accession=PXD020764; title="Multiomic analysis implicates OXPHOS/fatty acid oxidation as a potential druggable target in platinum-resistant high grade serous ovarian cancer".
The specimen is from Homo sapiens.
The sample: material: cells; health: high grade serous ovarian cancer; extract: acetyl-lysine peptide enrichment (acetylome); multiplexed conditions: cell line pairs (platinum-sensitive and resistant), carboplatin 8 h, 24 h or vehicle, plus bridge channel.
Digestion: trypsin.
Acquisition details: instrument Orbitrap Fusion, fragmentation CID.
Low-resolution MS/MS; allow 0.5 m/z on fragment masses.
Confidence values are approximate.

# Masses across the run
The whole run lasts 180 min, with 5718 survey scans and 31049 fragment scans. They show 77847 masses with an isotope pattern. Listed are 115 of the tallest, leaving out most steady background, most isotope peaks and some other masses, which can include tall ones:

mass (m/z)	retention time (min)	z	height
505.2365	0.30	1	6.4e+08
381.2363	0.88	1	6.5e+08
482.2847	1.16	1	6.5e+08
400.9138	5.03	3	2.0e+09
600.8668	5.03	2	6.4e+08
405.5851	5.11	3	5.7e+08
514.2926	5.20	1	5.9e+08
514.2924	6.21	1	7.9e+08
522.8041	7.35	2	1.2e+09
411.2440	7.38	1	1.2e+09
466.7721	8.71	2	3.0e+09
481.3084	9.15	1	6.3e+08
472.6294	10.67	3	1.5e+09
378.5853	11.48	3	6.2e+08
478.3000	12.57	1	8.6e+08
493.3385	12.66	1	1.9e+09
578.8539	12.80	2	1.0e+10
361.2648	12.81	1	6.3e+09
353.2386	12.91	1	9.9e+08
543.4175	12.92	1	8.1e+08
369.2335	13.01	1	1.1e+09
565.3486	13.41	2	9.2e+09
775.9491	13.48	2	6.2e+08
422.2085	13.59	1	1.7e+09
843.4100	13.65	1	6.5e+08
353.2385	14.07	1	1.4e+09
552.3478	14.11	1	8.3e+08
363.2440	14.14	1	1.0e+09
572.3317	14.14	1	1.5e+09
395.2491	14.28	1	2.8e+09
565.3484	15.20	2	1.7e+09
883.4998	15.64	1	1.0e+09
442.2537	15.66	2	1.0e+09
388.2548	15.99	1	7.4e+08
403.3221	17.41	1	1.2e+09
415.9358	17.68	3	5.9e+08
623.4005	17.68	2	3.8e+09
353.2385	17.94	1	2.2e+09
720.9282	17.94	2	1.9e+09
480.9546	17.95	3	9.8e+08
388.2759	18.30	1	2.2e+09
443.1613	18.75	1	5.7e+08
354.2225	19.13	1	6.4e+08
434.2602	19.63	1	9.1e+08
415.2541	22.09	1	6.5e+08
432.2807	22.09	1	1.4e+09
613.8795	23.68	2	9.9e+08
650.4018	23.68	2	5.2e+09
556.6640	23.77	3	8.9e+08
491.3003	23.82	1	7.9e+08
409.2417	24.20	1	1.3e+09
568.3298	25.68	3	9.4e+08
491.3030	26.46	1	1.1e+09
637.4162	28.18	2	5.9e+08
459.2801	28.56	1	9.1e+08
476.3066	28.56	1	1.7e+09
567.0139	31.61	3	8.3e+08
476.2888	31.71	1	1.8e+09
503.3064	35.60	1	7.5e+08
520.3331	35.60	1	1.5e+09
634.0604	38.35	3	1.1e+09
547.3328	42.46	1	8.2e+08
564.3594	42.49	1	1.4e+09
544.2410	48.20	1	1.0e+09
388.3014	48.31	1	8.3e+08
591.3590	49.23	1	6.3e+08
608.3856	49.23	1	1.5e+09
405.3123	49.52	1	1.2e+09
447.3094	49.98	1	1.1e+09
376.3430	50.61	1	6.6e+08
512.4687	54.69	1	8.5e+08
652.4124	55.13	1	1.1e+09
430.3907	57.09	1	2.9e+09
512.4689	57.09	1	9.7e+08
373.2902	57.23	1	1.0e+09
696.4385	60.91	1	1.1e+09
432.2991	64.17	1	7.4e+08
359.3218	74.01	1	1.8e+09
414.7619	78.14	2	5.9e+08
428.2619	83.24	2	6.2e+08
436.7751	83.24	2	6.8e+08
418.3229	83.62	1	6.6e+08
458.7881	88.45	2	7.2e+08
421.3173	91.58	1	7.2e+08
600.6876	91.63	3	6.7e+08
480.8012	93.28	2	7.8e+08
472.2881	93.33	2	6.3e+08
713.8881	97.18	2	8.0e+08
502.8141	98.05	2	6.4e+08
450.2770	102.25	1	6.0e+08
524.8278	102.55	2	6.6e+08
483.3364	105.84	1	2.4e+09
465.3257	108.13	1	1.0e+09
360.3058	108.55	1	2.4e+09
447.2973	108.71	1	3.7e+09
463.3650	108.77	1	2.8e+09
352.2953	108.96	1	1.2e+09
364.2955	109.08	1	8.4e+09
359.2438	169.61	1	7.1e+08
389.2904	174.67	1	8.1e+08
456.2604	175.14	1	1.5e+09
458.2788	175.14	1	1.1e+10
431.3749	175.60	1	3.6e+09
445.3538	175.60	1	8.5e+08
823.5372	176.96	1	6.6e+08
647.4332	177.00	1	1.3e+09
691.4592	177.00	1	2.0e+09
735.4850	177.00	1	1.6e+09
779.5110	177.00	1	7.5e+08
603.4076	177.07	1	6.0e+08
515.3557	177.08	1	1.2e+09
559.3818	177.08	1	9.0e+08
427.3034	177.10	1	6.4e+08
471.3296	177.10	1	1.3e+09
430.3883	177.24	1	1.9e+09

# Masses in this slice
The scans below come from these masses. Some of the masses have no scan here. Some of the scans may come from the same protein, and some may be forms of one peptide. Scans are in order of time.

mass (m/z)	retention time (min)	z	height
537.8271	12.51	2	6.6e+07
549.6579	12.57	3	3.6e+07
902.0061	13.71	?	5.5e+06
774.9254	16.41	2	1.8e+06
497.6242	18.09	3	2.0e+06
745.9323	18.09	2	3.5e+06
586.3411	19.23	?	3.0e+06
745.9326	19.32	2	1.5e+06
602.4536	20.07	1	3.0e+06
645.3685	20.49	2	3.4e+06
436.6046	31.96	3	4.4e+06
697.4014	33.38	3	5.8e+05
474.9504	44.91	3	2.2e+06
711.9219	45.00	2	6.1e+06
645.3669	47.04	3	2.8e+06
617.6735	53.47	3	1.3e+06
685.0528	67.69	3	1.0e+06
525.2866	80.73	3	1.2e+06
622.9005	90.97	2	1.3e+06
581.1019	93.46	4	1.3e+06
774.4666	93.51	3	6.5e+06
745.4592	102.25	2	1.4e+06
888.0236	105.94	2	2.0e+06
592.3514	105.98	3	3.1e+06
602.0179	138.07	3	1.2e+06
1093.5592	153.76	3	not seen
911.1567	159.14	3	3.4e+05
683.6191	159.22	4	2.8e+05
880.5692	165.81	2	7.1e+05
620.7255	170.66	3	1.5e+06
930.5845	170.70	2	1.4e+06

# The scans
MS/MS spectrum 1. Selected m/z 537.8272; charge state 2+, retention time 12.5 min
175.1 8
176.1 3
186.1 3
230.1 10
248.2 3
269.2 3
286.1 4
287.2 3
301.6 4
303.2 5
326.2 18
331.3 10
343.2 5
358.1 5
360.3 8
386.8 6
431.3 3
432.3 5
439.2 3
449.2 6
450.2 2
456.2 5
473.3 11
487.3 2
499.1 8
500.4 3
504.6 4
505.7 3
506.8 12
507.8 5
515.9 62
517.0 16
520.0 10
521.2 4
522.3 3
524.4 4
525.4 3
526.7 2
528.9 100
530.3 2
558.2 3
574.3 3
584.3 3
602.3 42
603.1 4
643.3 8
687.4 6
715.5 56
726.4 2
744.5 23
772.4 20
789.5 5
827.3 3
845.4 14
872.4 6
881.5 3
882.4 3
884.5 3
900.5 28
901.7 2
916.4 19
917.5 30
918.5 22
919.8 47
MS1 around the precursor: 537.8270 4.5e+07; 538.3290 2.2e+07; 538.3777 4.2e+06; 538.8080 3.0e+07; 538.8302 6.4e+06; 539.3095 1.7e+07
Matched peaks: 175.1 = y1, 331.3 = b1, 343.2 = y3-NH3, 360.3 = y3, 432.3 = b2, 473.3 = y4, 528.9 = p-H2O^2, 584.3 = b3-H2O, 602.3 = b3, 603.1 = b3 13C, 643.3 = y5, 715.5 = b4, 726.4 = y6-H2O, 744.5 = y6, 772.4 = b5, 882.4 = b6-H2O, 900.5 = b6, 901.7 = b6 13C
First choice: (tmt)-TTK(ac)LGQR
ID confidence: firm
Protein: Bromodomain-containing protein 4 (BRD4, O60885)

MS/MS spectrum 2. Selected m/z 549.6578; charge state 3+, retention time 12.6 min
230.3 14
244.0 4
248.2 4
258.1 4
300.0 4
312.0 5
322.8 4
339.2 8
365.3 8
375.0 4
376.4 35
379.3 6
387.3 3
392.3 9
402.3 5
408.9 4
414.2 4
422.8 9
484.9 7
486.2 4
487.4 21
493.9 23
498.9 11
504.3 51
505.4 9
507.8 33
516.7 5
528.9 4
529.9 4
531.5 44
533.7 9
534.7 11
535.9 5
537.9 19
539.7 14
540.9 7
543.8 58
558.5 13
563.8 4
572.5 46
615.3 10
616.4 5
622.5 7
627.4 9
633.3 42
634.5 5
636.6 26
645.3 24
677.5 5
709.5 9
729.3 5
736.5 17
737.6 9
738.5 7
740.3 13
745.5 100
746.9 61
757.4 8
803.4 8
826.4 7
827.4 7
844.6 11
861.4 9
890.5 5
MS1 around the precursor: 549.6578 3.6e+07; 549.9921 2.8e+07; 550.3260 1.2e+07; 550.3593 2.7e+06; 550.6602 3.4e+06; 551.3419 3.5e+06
Matched peaks: 376.4 = y1, 379.3 = b5^2, 422.8 = b6^2, 487.4 = y2-NH3, 498.9 = b7-H2O^2, 504.3 = y2, 505.4 = y2 13C, 507.8 = b7^2, 543.8 = p-H2O^3, 572.5 = b8^2, 627.4 = b4-NH3 or b9-H2O^2, 633.3 = y3, 634.5 = y3 13C, 636.6 = b9^2, 757.4 = b5, 844.6 = b6, 890.5 = y5
First choice: (tmt)-RNSGLSK(ac)EQK(tmt)
ID confidence: firm
Protein: Histone acetyltransferase KAT7 (KAT7, O95251)

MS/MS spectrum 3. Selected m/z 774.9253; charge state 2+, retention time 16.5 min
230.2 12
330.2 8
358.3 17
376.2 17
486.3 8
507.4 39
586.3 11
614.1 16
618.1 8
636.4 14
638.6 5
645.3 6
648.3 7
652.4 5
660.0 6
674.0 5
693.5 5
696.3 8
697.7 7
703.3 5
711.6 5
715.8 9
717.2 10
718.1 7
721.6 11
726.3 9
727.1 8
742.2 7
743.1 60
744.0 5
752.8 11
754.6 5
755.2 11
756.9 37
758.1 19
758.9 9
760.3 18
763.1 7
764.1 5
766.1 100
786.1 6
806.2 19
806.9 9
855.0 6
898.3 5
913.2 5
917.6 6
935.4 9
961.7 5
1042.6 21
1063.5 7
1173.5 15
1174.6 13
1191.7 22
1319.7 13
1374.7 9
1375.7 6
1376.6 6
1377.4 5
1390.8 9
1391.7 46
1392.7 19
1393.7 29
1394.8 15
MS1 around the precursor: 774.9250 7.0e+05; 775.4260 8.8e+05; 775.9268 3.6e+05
Matched peaks: 330.2 = a1, 358.3 = b1 or y1-H2O, 376.2 = y1, 486.3 = b2, 507.4 = y2, 586.3 = a3, 614.1 = b3, 636.4 = y3, 726.3 = b4-NH3, 743.1 = b4, 744.0 = b4 13C, 766.1 = p-H2O^2, 806.2 = y4, 917.6 = y5-H2O, 935.4 = y5, 1042.6 = b6, 1063.5 = y6, 1173.5 = b7, 1174.6 = b7 13C, 1191.7 = y7
First choice: (tmt)-QQQEK(ac)EMK(tmt)
ID confidence: firm
Protein: Apoptotic chromatin condensation inducer in the nucleus (ACIN1, Q9UKV3)

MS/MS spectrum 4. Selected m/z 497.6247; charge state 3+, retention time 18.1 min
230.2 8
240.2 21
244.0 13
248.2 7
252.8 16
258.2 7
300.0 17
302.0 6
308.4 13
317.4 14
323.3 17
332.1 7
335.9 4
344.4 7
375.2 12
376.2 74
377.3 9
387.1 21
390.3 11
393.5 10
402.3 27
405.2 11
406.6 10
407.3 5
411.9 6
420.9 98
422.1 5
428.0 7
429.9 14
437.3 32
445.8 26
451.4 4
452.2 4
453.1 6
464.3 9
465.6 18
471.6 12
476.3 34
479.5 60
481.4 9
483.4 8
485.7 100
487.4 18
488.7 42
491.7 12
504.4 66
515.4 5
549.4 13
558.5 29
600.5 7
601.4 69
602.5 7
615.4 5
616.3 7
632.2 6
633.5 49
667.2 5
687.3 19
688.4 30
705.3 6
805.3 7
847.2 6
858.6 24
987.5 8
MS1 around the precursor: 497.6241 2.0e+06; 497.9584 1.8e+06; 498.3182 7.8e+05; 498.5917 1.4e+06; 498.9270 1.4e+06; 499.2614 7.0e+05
Relative to scan 2, this peptide measures about 156.10 Da lighter. Recurring here: that scan's y1, y2 and y3. Moved by the same mass, divided by the ion's charge: that scan's b5 to 601.4 (b4 here), b6 to 688.4 (b5 here), b7^2 to 429.9 (b6^2 here), b9^2 to 558.5 (b8^2 here).
Matched peaks: 252.8 = y2^2, 317.4 = y3^2, 344.4 = b1, 376.2 = y1, 377.3 = y1 13C, 393.5 = y4-H2O^2, 402.3 = y4^2, 420.9 = b6-H2O^2, 429.9 = b6^2, 445.8 = y5^2, 487.4 = y2-NH3, 504.4 = y2, 549.4 = b8-H2O^2, 558.5 = b8^2, 601.4 = b4, 602.5 = b4 13C, 615.4 = y3-H2O, 616.3 = y3-NH3, 633.5 = y3, 688.4 = b5, 858.6 = b6, 987.5 = b7
First choice: (tmt)-NSGLSK(ac)EQK(tmt)
ID confidence: firm
Protein: Histone acetyltransferase KAT7 (KAT7, O95251)

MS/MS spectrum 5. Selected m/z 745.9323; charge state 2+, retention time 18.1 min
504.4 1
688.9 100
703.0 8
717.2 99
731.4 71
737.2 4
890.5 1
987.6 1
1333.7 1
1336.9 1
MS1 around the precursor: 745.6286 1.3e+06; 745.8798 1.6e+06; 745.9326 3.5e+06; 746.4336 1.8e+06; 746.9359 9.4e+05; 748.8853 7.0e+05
Matched peaks: 504.4 = y2, 737.2 = p-H2O^2, 987.6 = b7
First choice: (tmt)-NSGLSK(ac)EQK(tmt)
ID confidence: good
Protein: Histone acetyltransferase KAT7 (KAT7, O95251)

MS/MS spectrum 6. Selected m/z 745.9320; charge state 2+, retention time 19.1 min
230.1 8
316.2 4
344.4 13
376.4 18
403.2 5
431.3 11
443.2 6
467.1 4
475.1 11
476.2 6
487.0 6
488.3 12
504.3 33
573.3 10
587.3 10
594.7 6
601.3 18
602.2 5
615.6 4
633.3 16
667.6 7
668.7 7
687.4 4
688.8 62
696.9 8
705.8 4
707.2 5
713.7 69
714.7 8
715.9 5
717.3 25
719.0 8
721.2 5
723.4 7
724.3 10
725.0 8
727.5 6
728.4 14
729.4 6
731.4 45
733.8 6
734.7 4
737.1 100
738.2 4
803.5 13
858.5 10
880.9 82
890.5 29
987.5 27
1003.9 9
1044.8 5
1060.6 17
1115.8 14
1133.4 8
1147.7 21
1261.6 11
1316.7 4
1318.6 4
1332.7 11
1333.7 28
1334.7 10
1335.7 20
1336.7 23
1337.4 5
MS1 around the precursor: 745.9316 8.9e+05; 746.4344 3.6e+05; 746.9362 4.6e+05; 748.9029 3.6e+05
Same neutral mass as scan 4, at another charge. Recurring here: that scan's b4, b6, b7, y1, y2 and y3.
Matched peaks: 316.2 = a1, 376.4 = y1, 403.2 = a2, 431.3 = b2, 488.3 = b3, 504.3 = y2, 601.3 = b4, 602.2 = b4 13C, 633.3 = y3, 737.1 = p-H2O^2, 803.5 = y4, 858.5 = b6, 890.5 = y5, 987.5 = b7, 1060.6 = y7, 1147.7 = y8
First choice: (tmt)-NSGLSK(ac)EQK(tmt)
ID confidence: firm
Protein: Histone acetyltransferase KAT7 (KAT7, O95251)

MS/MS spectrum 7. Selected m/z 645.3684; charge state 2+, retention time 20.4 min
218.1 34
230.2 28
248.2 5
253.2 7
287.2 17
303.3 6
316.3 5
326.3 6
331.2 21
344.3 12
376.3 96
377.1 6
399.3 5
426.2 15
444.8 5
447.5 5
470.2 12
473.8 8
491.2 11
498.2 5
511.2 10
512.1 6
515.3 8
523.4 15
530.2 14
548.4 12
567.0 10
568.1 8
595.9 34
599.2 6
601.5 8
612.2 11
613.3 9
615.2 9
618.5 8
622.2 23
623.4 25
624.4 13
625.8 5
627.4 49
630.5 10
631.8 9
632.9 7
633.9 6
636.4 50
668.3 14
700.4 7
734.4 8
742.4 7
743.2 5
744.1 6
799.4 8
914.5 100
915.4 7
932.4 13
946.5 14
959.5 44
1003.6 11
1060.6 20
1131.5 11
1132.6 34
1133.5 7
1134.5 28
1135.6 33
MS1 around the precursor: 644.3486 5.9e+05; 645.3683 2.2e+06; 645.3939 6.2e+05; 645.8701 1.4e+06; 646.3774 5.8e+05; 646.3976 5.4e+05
Matched peaks: 287.2 = b1, 316.3 = a2, 344.3 = b2, 376.3 = y1, 377.1 = y1 13C, 473.8 = y6^2, 491.2 = y2, 498.2 = b4, 622.2 = y3, 636.4 = p-H2O^2, 668.3 = b5, 799.4 = b6, 914.5 = b7, 915.4 = b7 13C, 946.5 = y6, 1003.6 = y7
First choice: (tmt)-GGPGK(ac)MDK(tmt)
ID confidence: firm
Protein: RNA-binding protein EWS (EWSR1, Q01844)

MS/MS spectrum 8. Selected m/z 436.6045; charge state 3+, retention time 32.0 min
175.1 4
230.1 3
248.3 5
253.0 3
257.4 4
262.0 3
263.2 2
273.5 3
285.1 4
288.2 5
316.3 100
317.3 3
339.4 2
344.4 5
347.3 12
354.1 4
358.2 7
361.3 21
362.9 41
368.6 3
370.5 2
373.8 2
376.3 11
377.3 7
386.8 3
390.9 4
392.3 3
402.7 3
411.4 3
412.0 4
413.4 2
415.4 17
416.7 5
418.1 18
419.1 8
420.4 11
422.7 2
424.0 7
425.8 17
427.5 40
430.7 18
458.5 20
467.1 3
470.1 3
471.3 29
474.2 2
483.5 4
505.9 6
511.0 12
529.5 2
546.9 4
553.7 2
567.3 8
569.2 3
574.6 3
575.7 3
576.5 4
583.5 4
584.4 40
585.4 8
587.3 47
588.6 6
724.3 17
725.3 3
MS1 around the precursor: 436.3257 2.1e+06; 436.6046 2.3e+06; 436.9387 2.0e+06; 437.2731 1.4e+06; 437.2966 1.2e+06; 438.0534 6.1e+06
Matched peaks: 175.1 = y1, 288.2 = y2, 358.2 = b1, 361.3 = b4^2, 362.9 = y5^2, 425.8 = b5^2, 430.7 = p-H2O^3, 458.5 = y3, 471.3 = b2, 511.0 = b6^2, 584.4 = b3, 585.4 = b3 13C, 587.3 = y4, 724.3 = y5, 725.3 = y5 13C
First choice: (tmt)-QLLHEK(ac)IR
ID confidence: firm
Protein: ATP-binding cassette sub-family E member 1 (ABCE1, P61221)

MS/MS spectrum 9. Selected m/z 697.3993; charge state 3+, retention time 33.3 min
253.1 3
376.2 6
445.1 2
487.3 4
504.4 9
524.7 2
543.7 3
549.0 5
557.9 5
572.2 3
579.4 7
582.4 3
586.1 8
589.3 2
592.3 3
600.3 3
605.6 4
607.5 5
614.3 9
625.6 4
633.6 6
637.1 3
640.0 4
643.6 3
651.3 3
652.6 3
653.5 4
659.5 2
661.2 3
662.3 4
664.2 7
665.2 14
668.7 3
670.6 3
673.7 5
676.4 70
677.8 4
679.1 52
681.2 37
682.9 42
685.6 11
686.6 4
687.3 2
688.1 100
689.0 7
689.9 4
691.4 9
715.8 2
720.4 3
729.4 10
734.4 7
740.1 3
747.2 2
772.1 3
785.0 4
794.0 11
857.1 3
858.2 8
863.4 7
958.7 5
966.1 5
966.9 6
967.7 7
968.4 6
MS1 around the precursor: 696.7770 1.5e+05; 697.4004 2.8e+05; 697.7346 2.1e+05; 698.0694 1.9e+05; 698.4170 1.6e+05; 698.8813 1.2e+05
Matched peaks: 376.2 = y1, 504.4 = y2, 557.9 = b8^2, 614.3 = b9^2, 679.1 = b10^2, 691.4 = p-H2O^3, 729.4 = b11^2, 734.4 = y4, 794.0 = b12^2, 858.2 = b13^2, 863.4 = y5
First choice: (tmt)-RIAEK(ac)GSTIETEQK(tmt)
ID confidence: firm
Protein: Protein enabled homolog (ENAH, Q8N8S7)

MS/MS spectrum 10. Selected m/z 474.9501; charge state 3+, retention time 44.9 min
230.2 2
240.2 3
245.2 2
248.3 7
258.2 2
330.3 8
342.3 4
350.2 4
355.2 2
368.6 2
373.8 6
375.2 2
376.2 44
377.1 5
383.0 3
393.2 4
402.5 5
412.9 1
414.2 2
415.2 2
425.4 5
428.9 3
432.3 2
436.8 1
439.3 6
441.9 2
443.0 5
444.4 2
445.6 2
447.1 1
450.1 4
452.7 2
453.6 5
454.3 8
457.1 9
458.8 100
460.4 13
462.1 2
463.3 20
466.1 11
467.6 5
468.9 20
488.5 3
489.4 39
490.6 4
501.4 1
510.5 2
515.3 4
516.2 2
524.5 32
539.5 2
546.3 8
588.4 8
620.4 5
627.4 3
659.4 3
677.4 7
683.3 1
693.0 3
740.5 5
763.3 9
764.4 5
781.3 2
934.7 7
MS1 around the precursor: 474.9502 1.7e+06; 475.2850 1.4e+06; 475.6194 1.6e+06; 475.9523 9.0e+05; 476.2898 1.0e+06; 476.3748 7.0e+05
Matched peaks: 330.3 = y3^2 or b4-H2O^2, 376.2 = y1, 377.1 = y1 13C, 402.5 = y5^2, 458.8 = b6-H2O^2, 466.1 = y6^2, 468.9 = p-H2O^3, 489.4 = y2, 490.6 = y2 13C, 524.5 = b7^2, 620.4 = b3, 677.4 = b4, 934.7 = b6
First choice: (tmt)-DFQGSK(ac)LK(tmt)
ID confidence: firm
Protein: RNA-binding protein EWS (EWSR1, Q01844)

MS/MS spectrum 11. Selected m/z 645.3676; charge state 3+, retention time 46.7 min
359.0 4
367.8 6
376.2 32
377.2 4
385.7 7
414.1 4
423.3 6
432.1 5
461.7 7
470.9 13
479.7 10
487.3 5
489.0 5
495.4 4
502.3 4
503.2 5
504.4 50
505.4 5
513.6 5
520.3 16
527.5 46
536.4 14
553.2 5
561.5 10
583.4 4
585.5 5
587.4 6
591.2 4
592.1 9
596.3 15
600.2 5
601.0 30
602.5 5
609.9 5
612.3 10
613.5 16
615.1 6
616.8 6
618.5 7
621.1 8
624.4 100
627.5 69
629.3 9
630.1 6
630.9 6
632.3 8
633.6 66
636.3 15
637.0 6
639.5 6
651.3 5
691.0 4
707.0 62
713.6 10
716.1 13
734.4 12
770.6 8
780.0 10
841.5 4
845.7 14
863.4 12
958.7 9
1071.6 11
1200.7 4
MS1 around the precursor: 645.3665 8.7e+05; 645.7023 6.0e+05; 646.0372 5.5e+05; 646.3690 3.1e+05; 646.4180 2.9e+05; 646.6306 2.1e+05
Compared with scan 9, the neutral mass is about 156.10 Da lighter. Recurring here: that scan's y1, y2, y4 and y5. Shifted by that mass, divided by the ion's charge: scan 9's b9^2 to 536.4 (b8^2 here), b10^2 to 601.0 (b9^2 here), b11^2 to 651.3 (b10^2 here), b12^2 to 716.1 (b11^2 here), b13^2 to 780.0 (b12^2 here).
Matched peaks: 367.8 = y4^2, 376.2 = y1, 377.2 = y1 13C, 470.9 = b7-H2O^2, 479.7 = b7^2 or y6-H2O^2, 489.0 = y6^2, 504.4 = y2, 505.4 = y2 13C, 527.5 = b8-H2O^2, 536.4 = b8^2, 592.1 = b9-H2O^2, 601.0 = b9^2, 633.6 = y3, 651.3 = b10^2, 707.0 = b11-H2O^2, 713.6 = b4, 716.1 = b11^2, 734.4 = y4, 770.6 = b5, 780.0 = b12^2, 863.4 = y5, 958.7 = b7, 1071.6 = b8, 1200.7 = b9
First choice: (tmt)-IAEK(ac)GSTIETEQK(tmt)
ID confidence: firm
Protein: Protein enabled homolog (ENAH, Q8N8S7)

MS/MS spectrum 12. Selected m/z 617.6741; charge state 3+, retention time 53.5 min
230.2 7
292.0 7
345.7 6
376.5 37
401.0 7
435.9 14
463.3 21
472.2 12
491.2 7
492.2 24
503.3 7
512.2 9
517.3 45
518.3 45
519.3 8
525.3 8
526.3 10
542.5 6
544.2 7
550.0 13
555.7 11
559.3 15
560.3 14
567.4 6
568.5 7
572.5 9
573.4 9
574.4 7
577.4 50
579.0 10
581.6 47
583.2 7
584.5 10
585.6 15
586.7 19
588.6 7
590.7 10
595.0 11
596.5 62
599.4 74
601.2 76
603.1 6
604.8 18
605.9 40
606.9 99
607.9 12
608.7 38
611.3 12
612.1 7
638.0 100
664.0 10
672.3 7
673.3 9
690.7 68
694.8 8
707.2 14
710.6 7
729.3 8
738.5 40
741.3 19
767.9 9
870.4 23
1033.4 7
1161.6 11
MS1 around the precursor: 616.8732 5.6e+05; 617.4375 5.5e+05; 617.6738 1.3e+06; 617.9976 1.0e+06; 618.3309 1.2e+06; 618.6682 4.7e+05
Matched peaks: 376.5 = y1, 435.9 = b5^2, 463.3 = y2, 491.2 = y6^2, 517.3 = b6^2, 526.3 = b3-H2O, 544.2 = b3, 559.3 = y3-H2O, 572.5 = b7-H2O^2, 577.4 = y3, 581.6 = b7^2, 638.0 = b8^2, 672.3 = y4-H2O, 690.7 = y4, 694.8 = b9^2, 707.2 = b4, 738.5 = b10^2, 767.9 = y10^2, 870.4 = b5, 1033.4 = b6, 1161.6 = b7
First choice: (tmt)-SGK(ac)YYYQLNSK(tmt)
ID confidence: firm
Protein: E3 SUMO-protein ligase CBX4 (CBX4, O00257)

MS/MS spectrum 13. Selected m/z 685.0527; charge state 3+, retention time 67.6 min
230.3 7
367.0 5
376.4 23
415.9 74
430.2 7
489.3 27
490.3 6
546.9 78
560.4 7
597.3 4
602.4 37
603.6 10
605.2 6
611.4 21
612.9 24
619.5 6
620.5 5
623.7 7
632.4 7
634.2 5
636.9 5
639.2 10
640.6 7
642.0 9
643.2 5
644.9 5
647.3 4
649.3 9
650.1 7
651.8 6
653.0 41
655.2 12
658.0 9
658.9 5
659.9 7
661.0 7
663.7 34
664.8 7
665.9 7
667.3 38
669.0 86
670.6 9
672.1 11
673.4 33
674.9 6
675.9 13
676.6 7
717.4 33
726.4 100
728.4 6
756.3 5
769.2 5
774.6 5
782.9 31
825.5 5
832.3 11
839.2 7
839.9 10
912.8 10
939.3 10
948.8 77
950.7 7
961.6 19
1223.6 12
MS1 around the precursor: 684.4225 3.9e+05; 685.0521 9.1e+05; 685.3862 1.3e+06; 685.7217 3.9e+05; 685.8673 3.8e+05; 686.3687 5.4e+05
Matched peaks: 376.4 = y1, 415.9 = b3^2, 489.3 = y2, 490.3 = y2 13C, 546.9 = b5^2, 602.4 = y3, 611.4 = b6^2, 659.9 = b7-H2O^2, 669.0 = b7^2, 717.4 = y4, 726.4 = b8^2, 782.9 = b9^2, 832.3 = y5, 839.9 = b10^2, 961.6 = y6, 1223.6 = y8
First choice: (tmt)-K(tmt)QDFDEDDILK(tmt)
ID confidence: firm
Protein: Eukaryotic translation initiation factor 5B (EIF5B, O60841)

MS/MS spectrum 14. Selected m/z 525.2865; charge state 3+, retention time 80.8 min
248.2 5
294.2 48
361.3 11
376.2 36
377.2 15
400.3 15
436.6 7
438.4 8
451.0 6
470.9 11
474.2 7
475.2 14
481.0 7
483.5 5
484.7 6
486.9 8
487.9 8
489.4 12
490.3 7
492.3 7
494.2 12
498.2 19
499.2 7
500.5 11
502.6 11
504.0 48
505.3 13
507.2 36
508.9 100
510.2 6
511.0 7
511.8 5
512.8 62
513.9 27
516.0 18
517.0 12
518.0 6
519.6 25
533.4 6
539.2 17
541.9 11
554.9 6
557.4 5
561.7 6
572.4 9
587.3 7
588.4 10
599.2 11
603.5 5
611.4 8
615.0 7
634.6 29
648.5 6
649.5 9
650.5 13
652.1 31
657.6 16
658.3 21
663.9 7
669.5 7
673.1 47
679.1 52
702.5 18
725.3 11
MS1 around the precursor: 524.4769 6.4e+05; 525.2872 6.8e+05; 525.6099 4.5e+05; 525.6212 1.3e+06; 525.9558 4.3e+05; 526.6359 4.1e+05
Matched peaks: 361.3 = y2, 475.2 = b3, 494.2 = y7^2, 498.2 = y3, 499.2 = y3 13C, 519.6 = p-H2O^3, 588.4 = b4, 611.4 = y4, 702.5 = b5, 725.3 = y5
First choice: (tmt)-STGLNFNLHWR
ID confidence: good
Protein: Histone PARylation factor 1 (HPF1, Q9NWY4)

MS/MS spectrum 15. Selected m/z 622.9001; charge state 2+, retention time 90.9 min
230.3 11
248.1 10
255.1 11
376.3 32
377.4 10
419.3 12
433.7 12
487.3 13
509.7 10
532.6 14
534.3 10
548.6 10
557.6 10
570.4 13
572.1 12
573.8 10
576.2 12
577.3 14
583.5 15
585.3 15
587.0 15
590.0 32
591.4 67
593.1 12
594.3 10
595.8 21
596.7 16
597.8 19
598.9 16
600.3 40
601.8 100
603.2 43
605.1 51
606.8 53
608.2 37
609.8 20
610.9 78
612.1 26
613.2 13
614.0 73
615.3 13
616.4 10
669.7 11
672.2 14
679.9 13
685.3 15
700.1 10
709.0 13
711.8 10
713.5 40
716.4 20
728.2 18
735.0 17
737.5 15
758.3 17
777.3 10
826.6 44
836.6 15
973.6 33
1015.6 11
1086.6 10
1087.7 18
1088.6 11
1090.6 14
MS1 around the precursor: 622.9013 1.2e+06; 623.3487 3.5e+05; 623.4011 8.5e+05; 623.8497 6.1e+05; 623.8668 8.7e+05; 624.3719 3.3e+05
Matched peaks: 255.1 = y2-NH3, 419.3 = y3, 487.3 = b2, 600.3 = b3, 614.0 = p-H2O^2, 713.5 = b4, 758.3 = y6, 826.6 = b5, 973.6 = b6
First choice: (tmt)-SK(ac)LILFPR
ID confidence: firm
Protein: Large ribosomal subunit protein eL13 (RPL13, P26373)

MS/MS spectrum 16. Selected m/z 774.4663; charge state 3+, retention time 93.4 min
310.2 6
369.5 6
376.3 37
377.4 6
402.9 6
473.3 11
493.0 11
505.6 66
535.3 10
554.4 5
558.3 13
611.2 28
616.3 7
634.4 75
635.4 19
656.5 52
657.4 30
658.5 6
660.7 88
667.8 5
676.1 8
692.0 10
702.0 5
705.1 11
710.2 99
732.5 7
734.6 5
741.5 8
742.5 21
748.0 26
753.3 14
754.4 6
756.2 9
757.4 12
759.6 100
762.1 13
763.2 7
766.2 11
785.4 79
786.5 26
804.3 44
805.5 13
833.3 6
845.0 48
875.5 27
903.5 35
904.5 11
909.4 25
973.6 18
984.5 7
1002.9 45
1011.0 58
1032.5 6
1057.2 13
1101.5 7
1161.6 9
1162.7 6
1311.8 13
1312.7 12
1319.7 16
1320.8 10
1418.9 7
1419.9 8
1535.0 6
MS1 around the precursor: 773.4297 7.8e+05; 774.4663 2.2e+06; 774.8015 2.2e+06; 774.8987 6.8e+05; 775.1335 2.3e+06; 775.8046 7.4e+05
Matched peaks: 376.3 = y1, 377.4 = y1 13C, 402.9 = y4^2, 505.6 = y2 or b8^2, 554.4 = b9^2, 558.3 = b4, 611.2 = b10^2, 634.4 = y3, 635.4 = y3 13C, 656.5 = y9^2, 660.7 = b11^2, 710.2 = b12^2, 757.4 = a6, 759.6 = b13^2, 785.4 = b6, 786.5 = b6 13C, 804.3 = y4, 805.5 = y4 13C, 833.3 = y12^2, 845.0 = b14^2, 903.5 = y5, 904.5 = y5 13C, 909.4 = b15^2, 973.6 = b16^2, 984.5 = y6-H2O, 1002.9 = y6, 1011.0 = y16^2, 1101.5 = y7, 1311.8 = y9, 1312.7 = y9 13C, 1319.7 = b11, 1320.8 = b11 13C, 1418.9 = b12
First choice: (tmt)-AASVVQPQPLVVVK(ac)EEK(tmt)
ID confidence: firm
Protein: Bromodomain-containing protein 4 (BRD4, O60885)

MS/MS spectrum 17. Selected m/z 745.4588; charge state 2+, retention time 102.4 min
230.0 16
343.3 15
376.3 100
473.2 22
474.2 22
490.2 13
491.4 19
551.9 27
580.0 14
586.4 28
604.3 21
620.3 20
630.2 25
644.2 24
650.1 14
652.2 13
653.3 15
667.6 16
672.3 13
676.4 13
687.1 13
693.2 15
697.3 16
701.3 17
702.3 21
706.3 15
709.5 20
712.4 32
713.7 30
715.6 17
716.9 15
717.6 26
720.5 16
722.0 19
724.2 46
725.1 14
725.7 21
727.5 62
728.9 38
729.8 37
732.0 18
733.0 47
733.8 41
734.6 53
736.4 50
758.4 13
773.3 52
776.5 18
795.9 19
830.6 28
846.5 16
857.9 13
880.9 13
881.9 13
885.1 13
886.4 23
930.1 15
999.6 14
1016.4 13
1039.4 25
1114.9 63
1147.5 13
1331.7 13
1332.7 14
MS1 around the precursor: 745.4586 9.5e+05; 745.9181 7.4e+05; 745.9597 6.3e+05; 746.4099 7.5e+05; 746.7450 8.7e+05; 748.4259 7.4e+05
Matched peaks: 343.3 = b1, 376.3 = y1, 473.2 = y2-H2O, 491.4 = y2, 604.3 = y3, 644.2 = b3, 717.6 = y4, 736.4 = p-H2O^2, 773.3 = b4, 846.5 = y5, 886.4 = b5, 999.6 = b6, 1016.4 = y6, 1147.5 = y7
First choice: (tmt)-LMK(ac)EILDK(tmt)
ID confidence: firm
Protein: Heat shock protein HSP 90-beta (HSP90AB1, P08238) (or a close relative)

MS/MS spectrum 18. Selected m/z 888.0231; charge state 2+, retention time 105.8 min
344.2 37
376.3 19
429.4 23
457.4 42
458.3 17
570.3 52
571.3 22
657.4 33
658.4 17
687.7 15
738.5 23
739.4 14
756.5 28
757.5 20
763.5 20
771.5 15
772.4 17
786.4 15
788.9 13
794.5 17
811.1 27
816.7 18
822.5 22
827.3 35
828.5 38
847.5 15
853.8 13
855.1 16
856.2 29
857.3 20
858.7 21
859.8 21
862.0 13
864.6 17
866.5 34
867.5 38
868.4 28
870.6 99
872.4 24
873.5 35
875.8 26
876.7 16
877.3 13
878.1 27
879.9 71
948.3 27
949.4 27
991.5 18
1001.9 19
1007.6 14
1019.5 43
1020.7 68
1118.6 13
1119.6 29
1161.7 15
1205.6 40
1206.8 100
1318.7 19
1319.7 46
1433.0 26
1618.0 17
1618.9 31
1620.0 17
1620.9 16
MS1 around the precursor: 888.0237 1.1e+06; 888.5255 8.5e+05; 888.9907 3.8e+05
Matched peaks: 344.2 = b1, 429.4 = a2, 457.4 = b2, 458.3 = b2 13C, 570.3 = b3, 571.3 = b3 13C, 657.4 = b4, 658.4 = b4 13C, 738.5 = b5-H2O, 756.5 = b5, 879.9 = p-NH3^2, 1019.5 = y9, 1118.6 = y10, 1205.6 = y11, 1318.7 = y12
First choice: (tmt)-NLLSVAYK(ac)NVVGAR
ID confidence: firm
Protein: 14-3-3 protein zeta/delta (YWHAZ, P63104) (or a close relative)

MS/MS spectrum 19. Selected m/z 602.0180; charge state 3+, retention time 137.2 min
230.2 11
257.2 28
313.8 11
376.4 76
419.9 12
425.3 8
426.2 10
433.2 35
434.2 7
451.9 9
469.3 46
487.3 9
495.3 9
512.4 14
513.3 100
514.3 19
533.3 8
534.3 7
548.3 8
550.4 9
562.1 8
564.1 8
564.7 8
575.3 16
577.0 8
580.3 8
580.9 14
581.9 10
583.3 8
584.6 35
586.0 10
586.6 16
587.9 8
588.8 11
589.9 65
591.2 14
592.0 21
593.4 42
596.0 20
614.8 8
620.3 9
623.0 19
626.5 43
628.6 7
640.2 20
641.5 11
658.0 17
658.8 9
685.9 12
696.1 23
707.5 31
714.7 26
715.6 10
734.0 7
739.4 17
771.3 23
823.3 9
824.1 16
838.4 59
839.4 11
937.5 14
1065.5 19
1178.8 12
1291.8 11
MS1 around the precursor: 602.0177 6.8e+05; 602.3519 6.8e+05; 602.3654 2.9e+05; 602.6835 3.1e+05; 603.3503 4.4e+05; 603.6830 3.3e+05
Matched peaks: 257.2 = y2^2, 313.8 = y3^2, 376.4 = y1, 419.9 = b5^2, 469.3 = b6^2, 495.3 = y2-H2O, 513.3 = y2, 514.3 = y2 13C, 533.3 = b7^2, 580.9 = b8-H2O^2, 589.9 = b8^2, 626.5 = y3, 707.5 = b4, 714.7 = y10^2 or b10^2, 739.4 = y4, 838.4 = b5, 839.4 = b5 13C, 937.5 = b6, 1065.5 = b7, 1178.8 = b8, 1291.8 = b9
First choice: (tmt)-FC(cam)GLMVQLLHK(tmt)
ID confidence: firm
Protein: Ribosomal RNA small subunit methyltransferase NEP1 (EMG1, Q92979)

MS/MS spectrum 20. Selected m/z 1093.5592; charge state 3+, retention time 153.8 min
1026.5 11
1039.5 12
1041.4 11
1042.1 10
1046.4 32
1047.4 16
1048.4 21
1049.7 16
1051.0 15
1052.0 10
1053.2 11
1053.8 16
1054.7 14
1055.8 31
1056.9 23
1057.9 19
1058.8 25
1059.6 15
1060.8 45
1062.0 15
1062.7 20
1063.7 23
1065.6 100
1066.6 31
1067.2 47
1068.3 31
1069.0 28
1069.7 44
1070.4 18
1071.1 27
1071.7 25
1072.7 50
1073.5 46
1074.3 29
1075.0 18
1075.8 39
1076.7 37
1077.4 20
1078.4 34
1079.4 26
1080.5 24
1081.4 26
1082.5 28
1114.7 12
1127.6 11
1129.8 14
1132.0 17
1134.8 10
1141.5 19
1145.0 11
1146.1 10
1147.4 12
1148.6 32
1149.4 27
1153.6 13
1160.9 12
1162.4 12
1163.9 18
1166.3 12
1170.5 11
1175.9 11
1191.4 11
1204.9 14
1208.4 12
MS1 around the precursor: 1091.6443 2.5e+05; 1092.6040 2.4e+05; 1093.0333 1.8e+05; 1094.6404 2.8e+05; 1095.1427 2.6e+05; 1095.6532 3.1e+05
Matched peaks: no ion series assigned
First choice: no confident match

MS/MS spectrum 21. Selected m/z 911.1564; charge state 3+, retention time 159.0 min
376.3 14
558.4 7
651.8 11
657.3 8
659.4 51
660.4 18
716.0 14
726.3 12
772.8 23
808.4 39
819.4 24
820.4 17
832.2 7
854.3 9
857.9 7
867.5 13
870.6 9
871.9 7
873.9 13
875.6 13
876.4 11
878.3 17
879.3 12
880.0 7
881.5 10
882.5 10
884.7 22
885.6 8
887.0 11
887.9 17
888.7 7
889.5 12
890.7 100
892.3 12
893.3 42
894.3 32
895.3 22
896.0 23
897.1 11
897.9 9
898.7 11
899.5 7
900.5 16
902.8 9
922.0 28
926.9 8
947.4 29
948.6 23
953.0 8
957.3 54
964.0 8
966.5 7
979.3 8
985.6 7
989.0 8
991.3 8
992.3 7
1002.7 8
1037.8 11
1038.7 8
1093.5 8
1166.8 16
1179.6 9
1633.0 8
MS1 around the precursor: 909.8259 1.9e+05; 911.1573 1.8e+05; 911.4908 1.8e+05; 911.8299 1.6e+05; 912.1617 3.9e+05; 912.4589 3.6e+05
Matched peaks: 376.3 = y1, 651.8 = b10^2 or y9^2, 659.4 = y3, 660.4 = y3 13C, 716.0 = y10^2 or b11^2, 772.8 = b12^2, 808.4 = b13^2, 819.4 = y4, 893.3 = b14^2, 947.4 = y6, 957.3 = b16^2
First choice: (tmt)-FQVDPSGEIVELAK(ac)GAC(cam)PWK(tmt)
ID confidence: good
Protein: MYG1 exonuclease (MYG1, Q9HB07)

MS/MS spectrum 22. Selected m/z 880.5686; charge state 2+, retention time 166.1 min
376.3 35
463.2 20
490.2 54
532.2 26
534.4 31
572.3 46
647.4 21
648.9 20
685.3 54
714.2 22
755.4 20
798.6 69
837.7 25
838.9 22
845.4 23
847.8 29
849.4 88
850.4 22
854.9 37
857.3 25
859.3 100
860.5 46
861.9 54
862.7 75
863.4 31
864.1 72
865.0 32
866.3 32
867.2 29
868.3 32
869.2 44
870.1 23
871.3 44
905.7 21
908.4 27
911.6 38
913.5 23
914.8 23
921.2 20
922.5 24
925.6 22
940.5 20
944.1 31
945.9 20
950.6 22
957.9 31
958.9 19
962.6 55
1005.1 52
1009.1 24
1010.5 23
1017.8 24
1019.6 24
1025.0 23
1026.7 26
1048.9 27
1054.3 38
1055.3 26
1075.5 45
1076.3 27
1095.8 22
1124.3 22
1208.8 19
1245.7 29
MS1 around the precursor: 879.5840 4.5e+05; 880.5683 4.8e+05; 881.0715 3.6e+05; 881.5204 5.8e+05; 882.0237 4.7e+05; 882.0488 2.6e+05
Matched peaks: 376.3 = y1, 463.2 = y2, 534.4 = y3, 572.3 = b4, 647.4 = y4, 685.3 = b5, 798.6 = b6, 849.4 = y6, 850.4 = y6 13C, 871.3 = p-H2O^2, 911.6 = b7, 962.6 = y7, 1075.5 = y8, 1076.3 = y8 13C, 1095.8 = b9-H2O, 1208.8 = b10-H2O, 1245.7 = y10
First choice: (tmt)-ATIGILITTIASK(tmt)
ID confidence: firm
Protein: Transportin-2 (TNPO2, O14787)

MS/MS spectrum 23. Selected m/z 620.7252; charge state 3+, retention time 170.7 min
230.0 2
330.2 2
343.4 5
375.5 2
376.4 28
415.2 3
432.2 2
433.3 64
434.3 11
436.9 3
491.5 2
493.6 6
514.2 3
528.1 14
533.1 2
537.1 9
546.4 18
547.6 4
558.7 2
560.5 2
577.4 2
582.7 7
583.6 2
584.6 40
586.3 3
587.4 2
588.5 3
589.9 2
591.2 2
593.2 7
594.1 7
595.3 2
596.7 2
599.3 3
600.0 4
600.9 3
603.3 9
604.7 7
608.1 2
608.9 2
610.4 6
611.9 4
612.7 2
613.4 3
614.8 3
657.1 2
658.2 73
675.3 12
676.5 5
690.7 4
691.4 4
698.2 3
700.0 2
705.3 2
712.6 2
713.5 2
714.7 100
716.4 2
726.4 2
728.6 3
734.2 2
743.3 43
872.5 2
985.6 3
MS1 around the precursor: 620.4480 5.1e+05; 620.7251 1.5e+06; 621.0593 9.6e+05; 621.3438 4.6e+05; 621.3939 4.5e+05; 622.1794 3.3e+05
Matched peaks: 343.4 = b1, 376.4 = y1, 433.3 = y2, 434.3 = y2 13C, 436.9 = b6^2, 493.6 = b7^2, 528.1 = b8-H2O^2, 537.1 = b8^2, 546.4 = y3, 547.6 = y3 13C, 584.6 = b9-H2O^2, 610.4 = b4, 658.2 = b10^2, 675.3 = y4, 676.5 = y4 13C, 714.7 = b11^2, 743.3 = b12^2, 872.5 = b6, 985.6 = b7
First choice: (tmt)-IPGIYVLSLEIGK(tmt)
ID confidence: firm
Protein: Palmitoyl-protein thioesterase 1 (PPT1, P50897)

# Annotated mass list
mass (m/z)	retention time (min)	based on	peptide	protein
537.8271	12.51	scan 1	(tmt)-TTK(ac)LGQR	BRD4
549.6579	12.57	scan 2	(tmt)-RNSGLSK(ac)EQK(tmt)	KAT7
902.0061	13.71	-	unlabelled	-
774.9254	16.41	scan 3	(tmt)-QQQEK(ac)EMK(tmt)	ACIN1
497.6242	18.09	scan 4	(tmt)-NSGLSK(ac)EQK(tmt)	KAT7
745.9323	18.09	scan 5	(tmt)-NSGLSK(ac)EQK(tmt)	KAT7
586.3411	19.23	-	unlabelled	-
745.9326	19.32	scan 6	(tmt)-NSGLSK(ac)EQK(tmt)	KAT7
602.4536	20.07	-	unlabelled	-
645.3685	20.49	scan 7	(tmt)-GGPGK(ac)MDK(tmt)	EWSR1
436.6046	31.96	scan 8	(tmt)-QLLHEK(ac)IR	ABCE1
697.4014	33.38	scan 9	(tmt)-RIAEK(ac)GSTIETEQK(tmt)	ENAH
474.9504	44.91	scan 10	(tmt)-DFQGSK(ac)LK(tmt)	EWSR1
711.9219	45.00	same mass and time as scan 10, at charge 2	(tmt)-DFQGSK(ac)LK(tmt)	EWSR1
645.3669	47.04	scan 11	(tmt)-IAEK(ac)GSTIETEQK(tmt)	ENAH
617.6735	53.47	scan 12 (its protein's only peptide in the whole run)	(tmt)-SGK(ac)YYYQLNSK(tmt)	CBX4 (rests on one peptide)
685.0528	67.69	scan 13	(tmt)-K(tmt)QDFDEDDILK(tmt)	EIF5B
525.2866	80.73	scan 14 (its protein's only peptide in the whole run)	(tmt)-STGLNFNLHWR	HPF1 (rests on one peptide)
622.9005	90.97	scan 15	(tmt)-SK(ac)LILFPR	RPL13
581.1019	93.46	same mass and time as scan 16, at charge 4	(tmt)-AASVVQPQPLVVVK(ac)EEK(tmt)	BRD4
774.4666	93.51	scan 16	(tmt)-AASVVQPQPLVVVK(ac)EEK(tmt)	BRD4
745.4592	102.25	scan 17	(tmt)-LMK(ac)EILDK(tmt)	HSP90AB1 (or a close relative)
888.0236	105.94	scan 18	(tmt)-NLLSVAYK(ac)NVVGAR	YWHAZ (or a close relative)
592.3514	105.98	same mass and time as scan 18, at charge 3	(tmt)-NLLSVAYK(ac)NVVGAR	YWHAZ (or a close relative)
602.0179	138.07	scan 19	(tmt)-FC(cam)GLMVQLLHK(tmt)	EMG1
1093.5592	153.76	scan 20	unlabelled	-
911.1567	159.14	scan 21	(tmt)-FQVDPSGEIVELAK(ac)GAC(cam)PWK(tmt)	MYG1
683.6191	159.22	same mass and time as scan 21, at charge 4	(tmt)-FQVDPSGEIVELAK(ac)GAC(cam)PWK(tmt)	MYG1
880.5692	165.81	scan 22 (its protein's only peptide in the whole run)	(tmt)-ATIGILITTIASK(tmt)	TNPO2 (rests on one peptide)
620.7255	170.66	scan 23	(tmt)-IPGIYVLSLEIGK(tmt)	PPT1
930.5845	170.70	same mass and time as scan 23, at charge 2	(tmt)-IPGIYVLSLEIGK(tmt)	PPT1

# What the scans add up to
- Scans 1 and 16: 2 peptides of Bromodomain-containing protein 4 (BRD4, O60885). These scans cover residues 315-321 and 1098-1114 of its 1362 residues.
- Scans 2, 4, 5 and 6: 2 peptides of Histone acetyltransferase KAT7 (KAT7, O95251). These scans cover residues 271-280 of its 611 residues.
- Scans 7 and 10: 2 peptides of RNA-binding protein EWS (EWSR1, Q01844). These scans cover residues 434-441 and 637-644 of its 656 residues.
- Scans 9 and 11: 2 peptides of Protein enabled homolog (ENAH, Q8N8S7). These scans cover residues 457-470 of its 591 residues.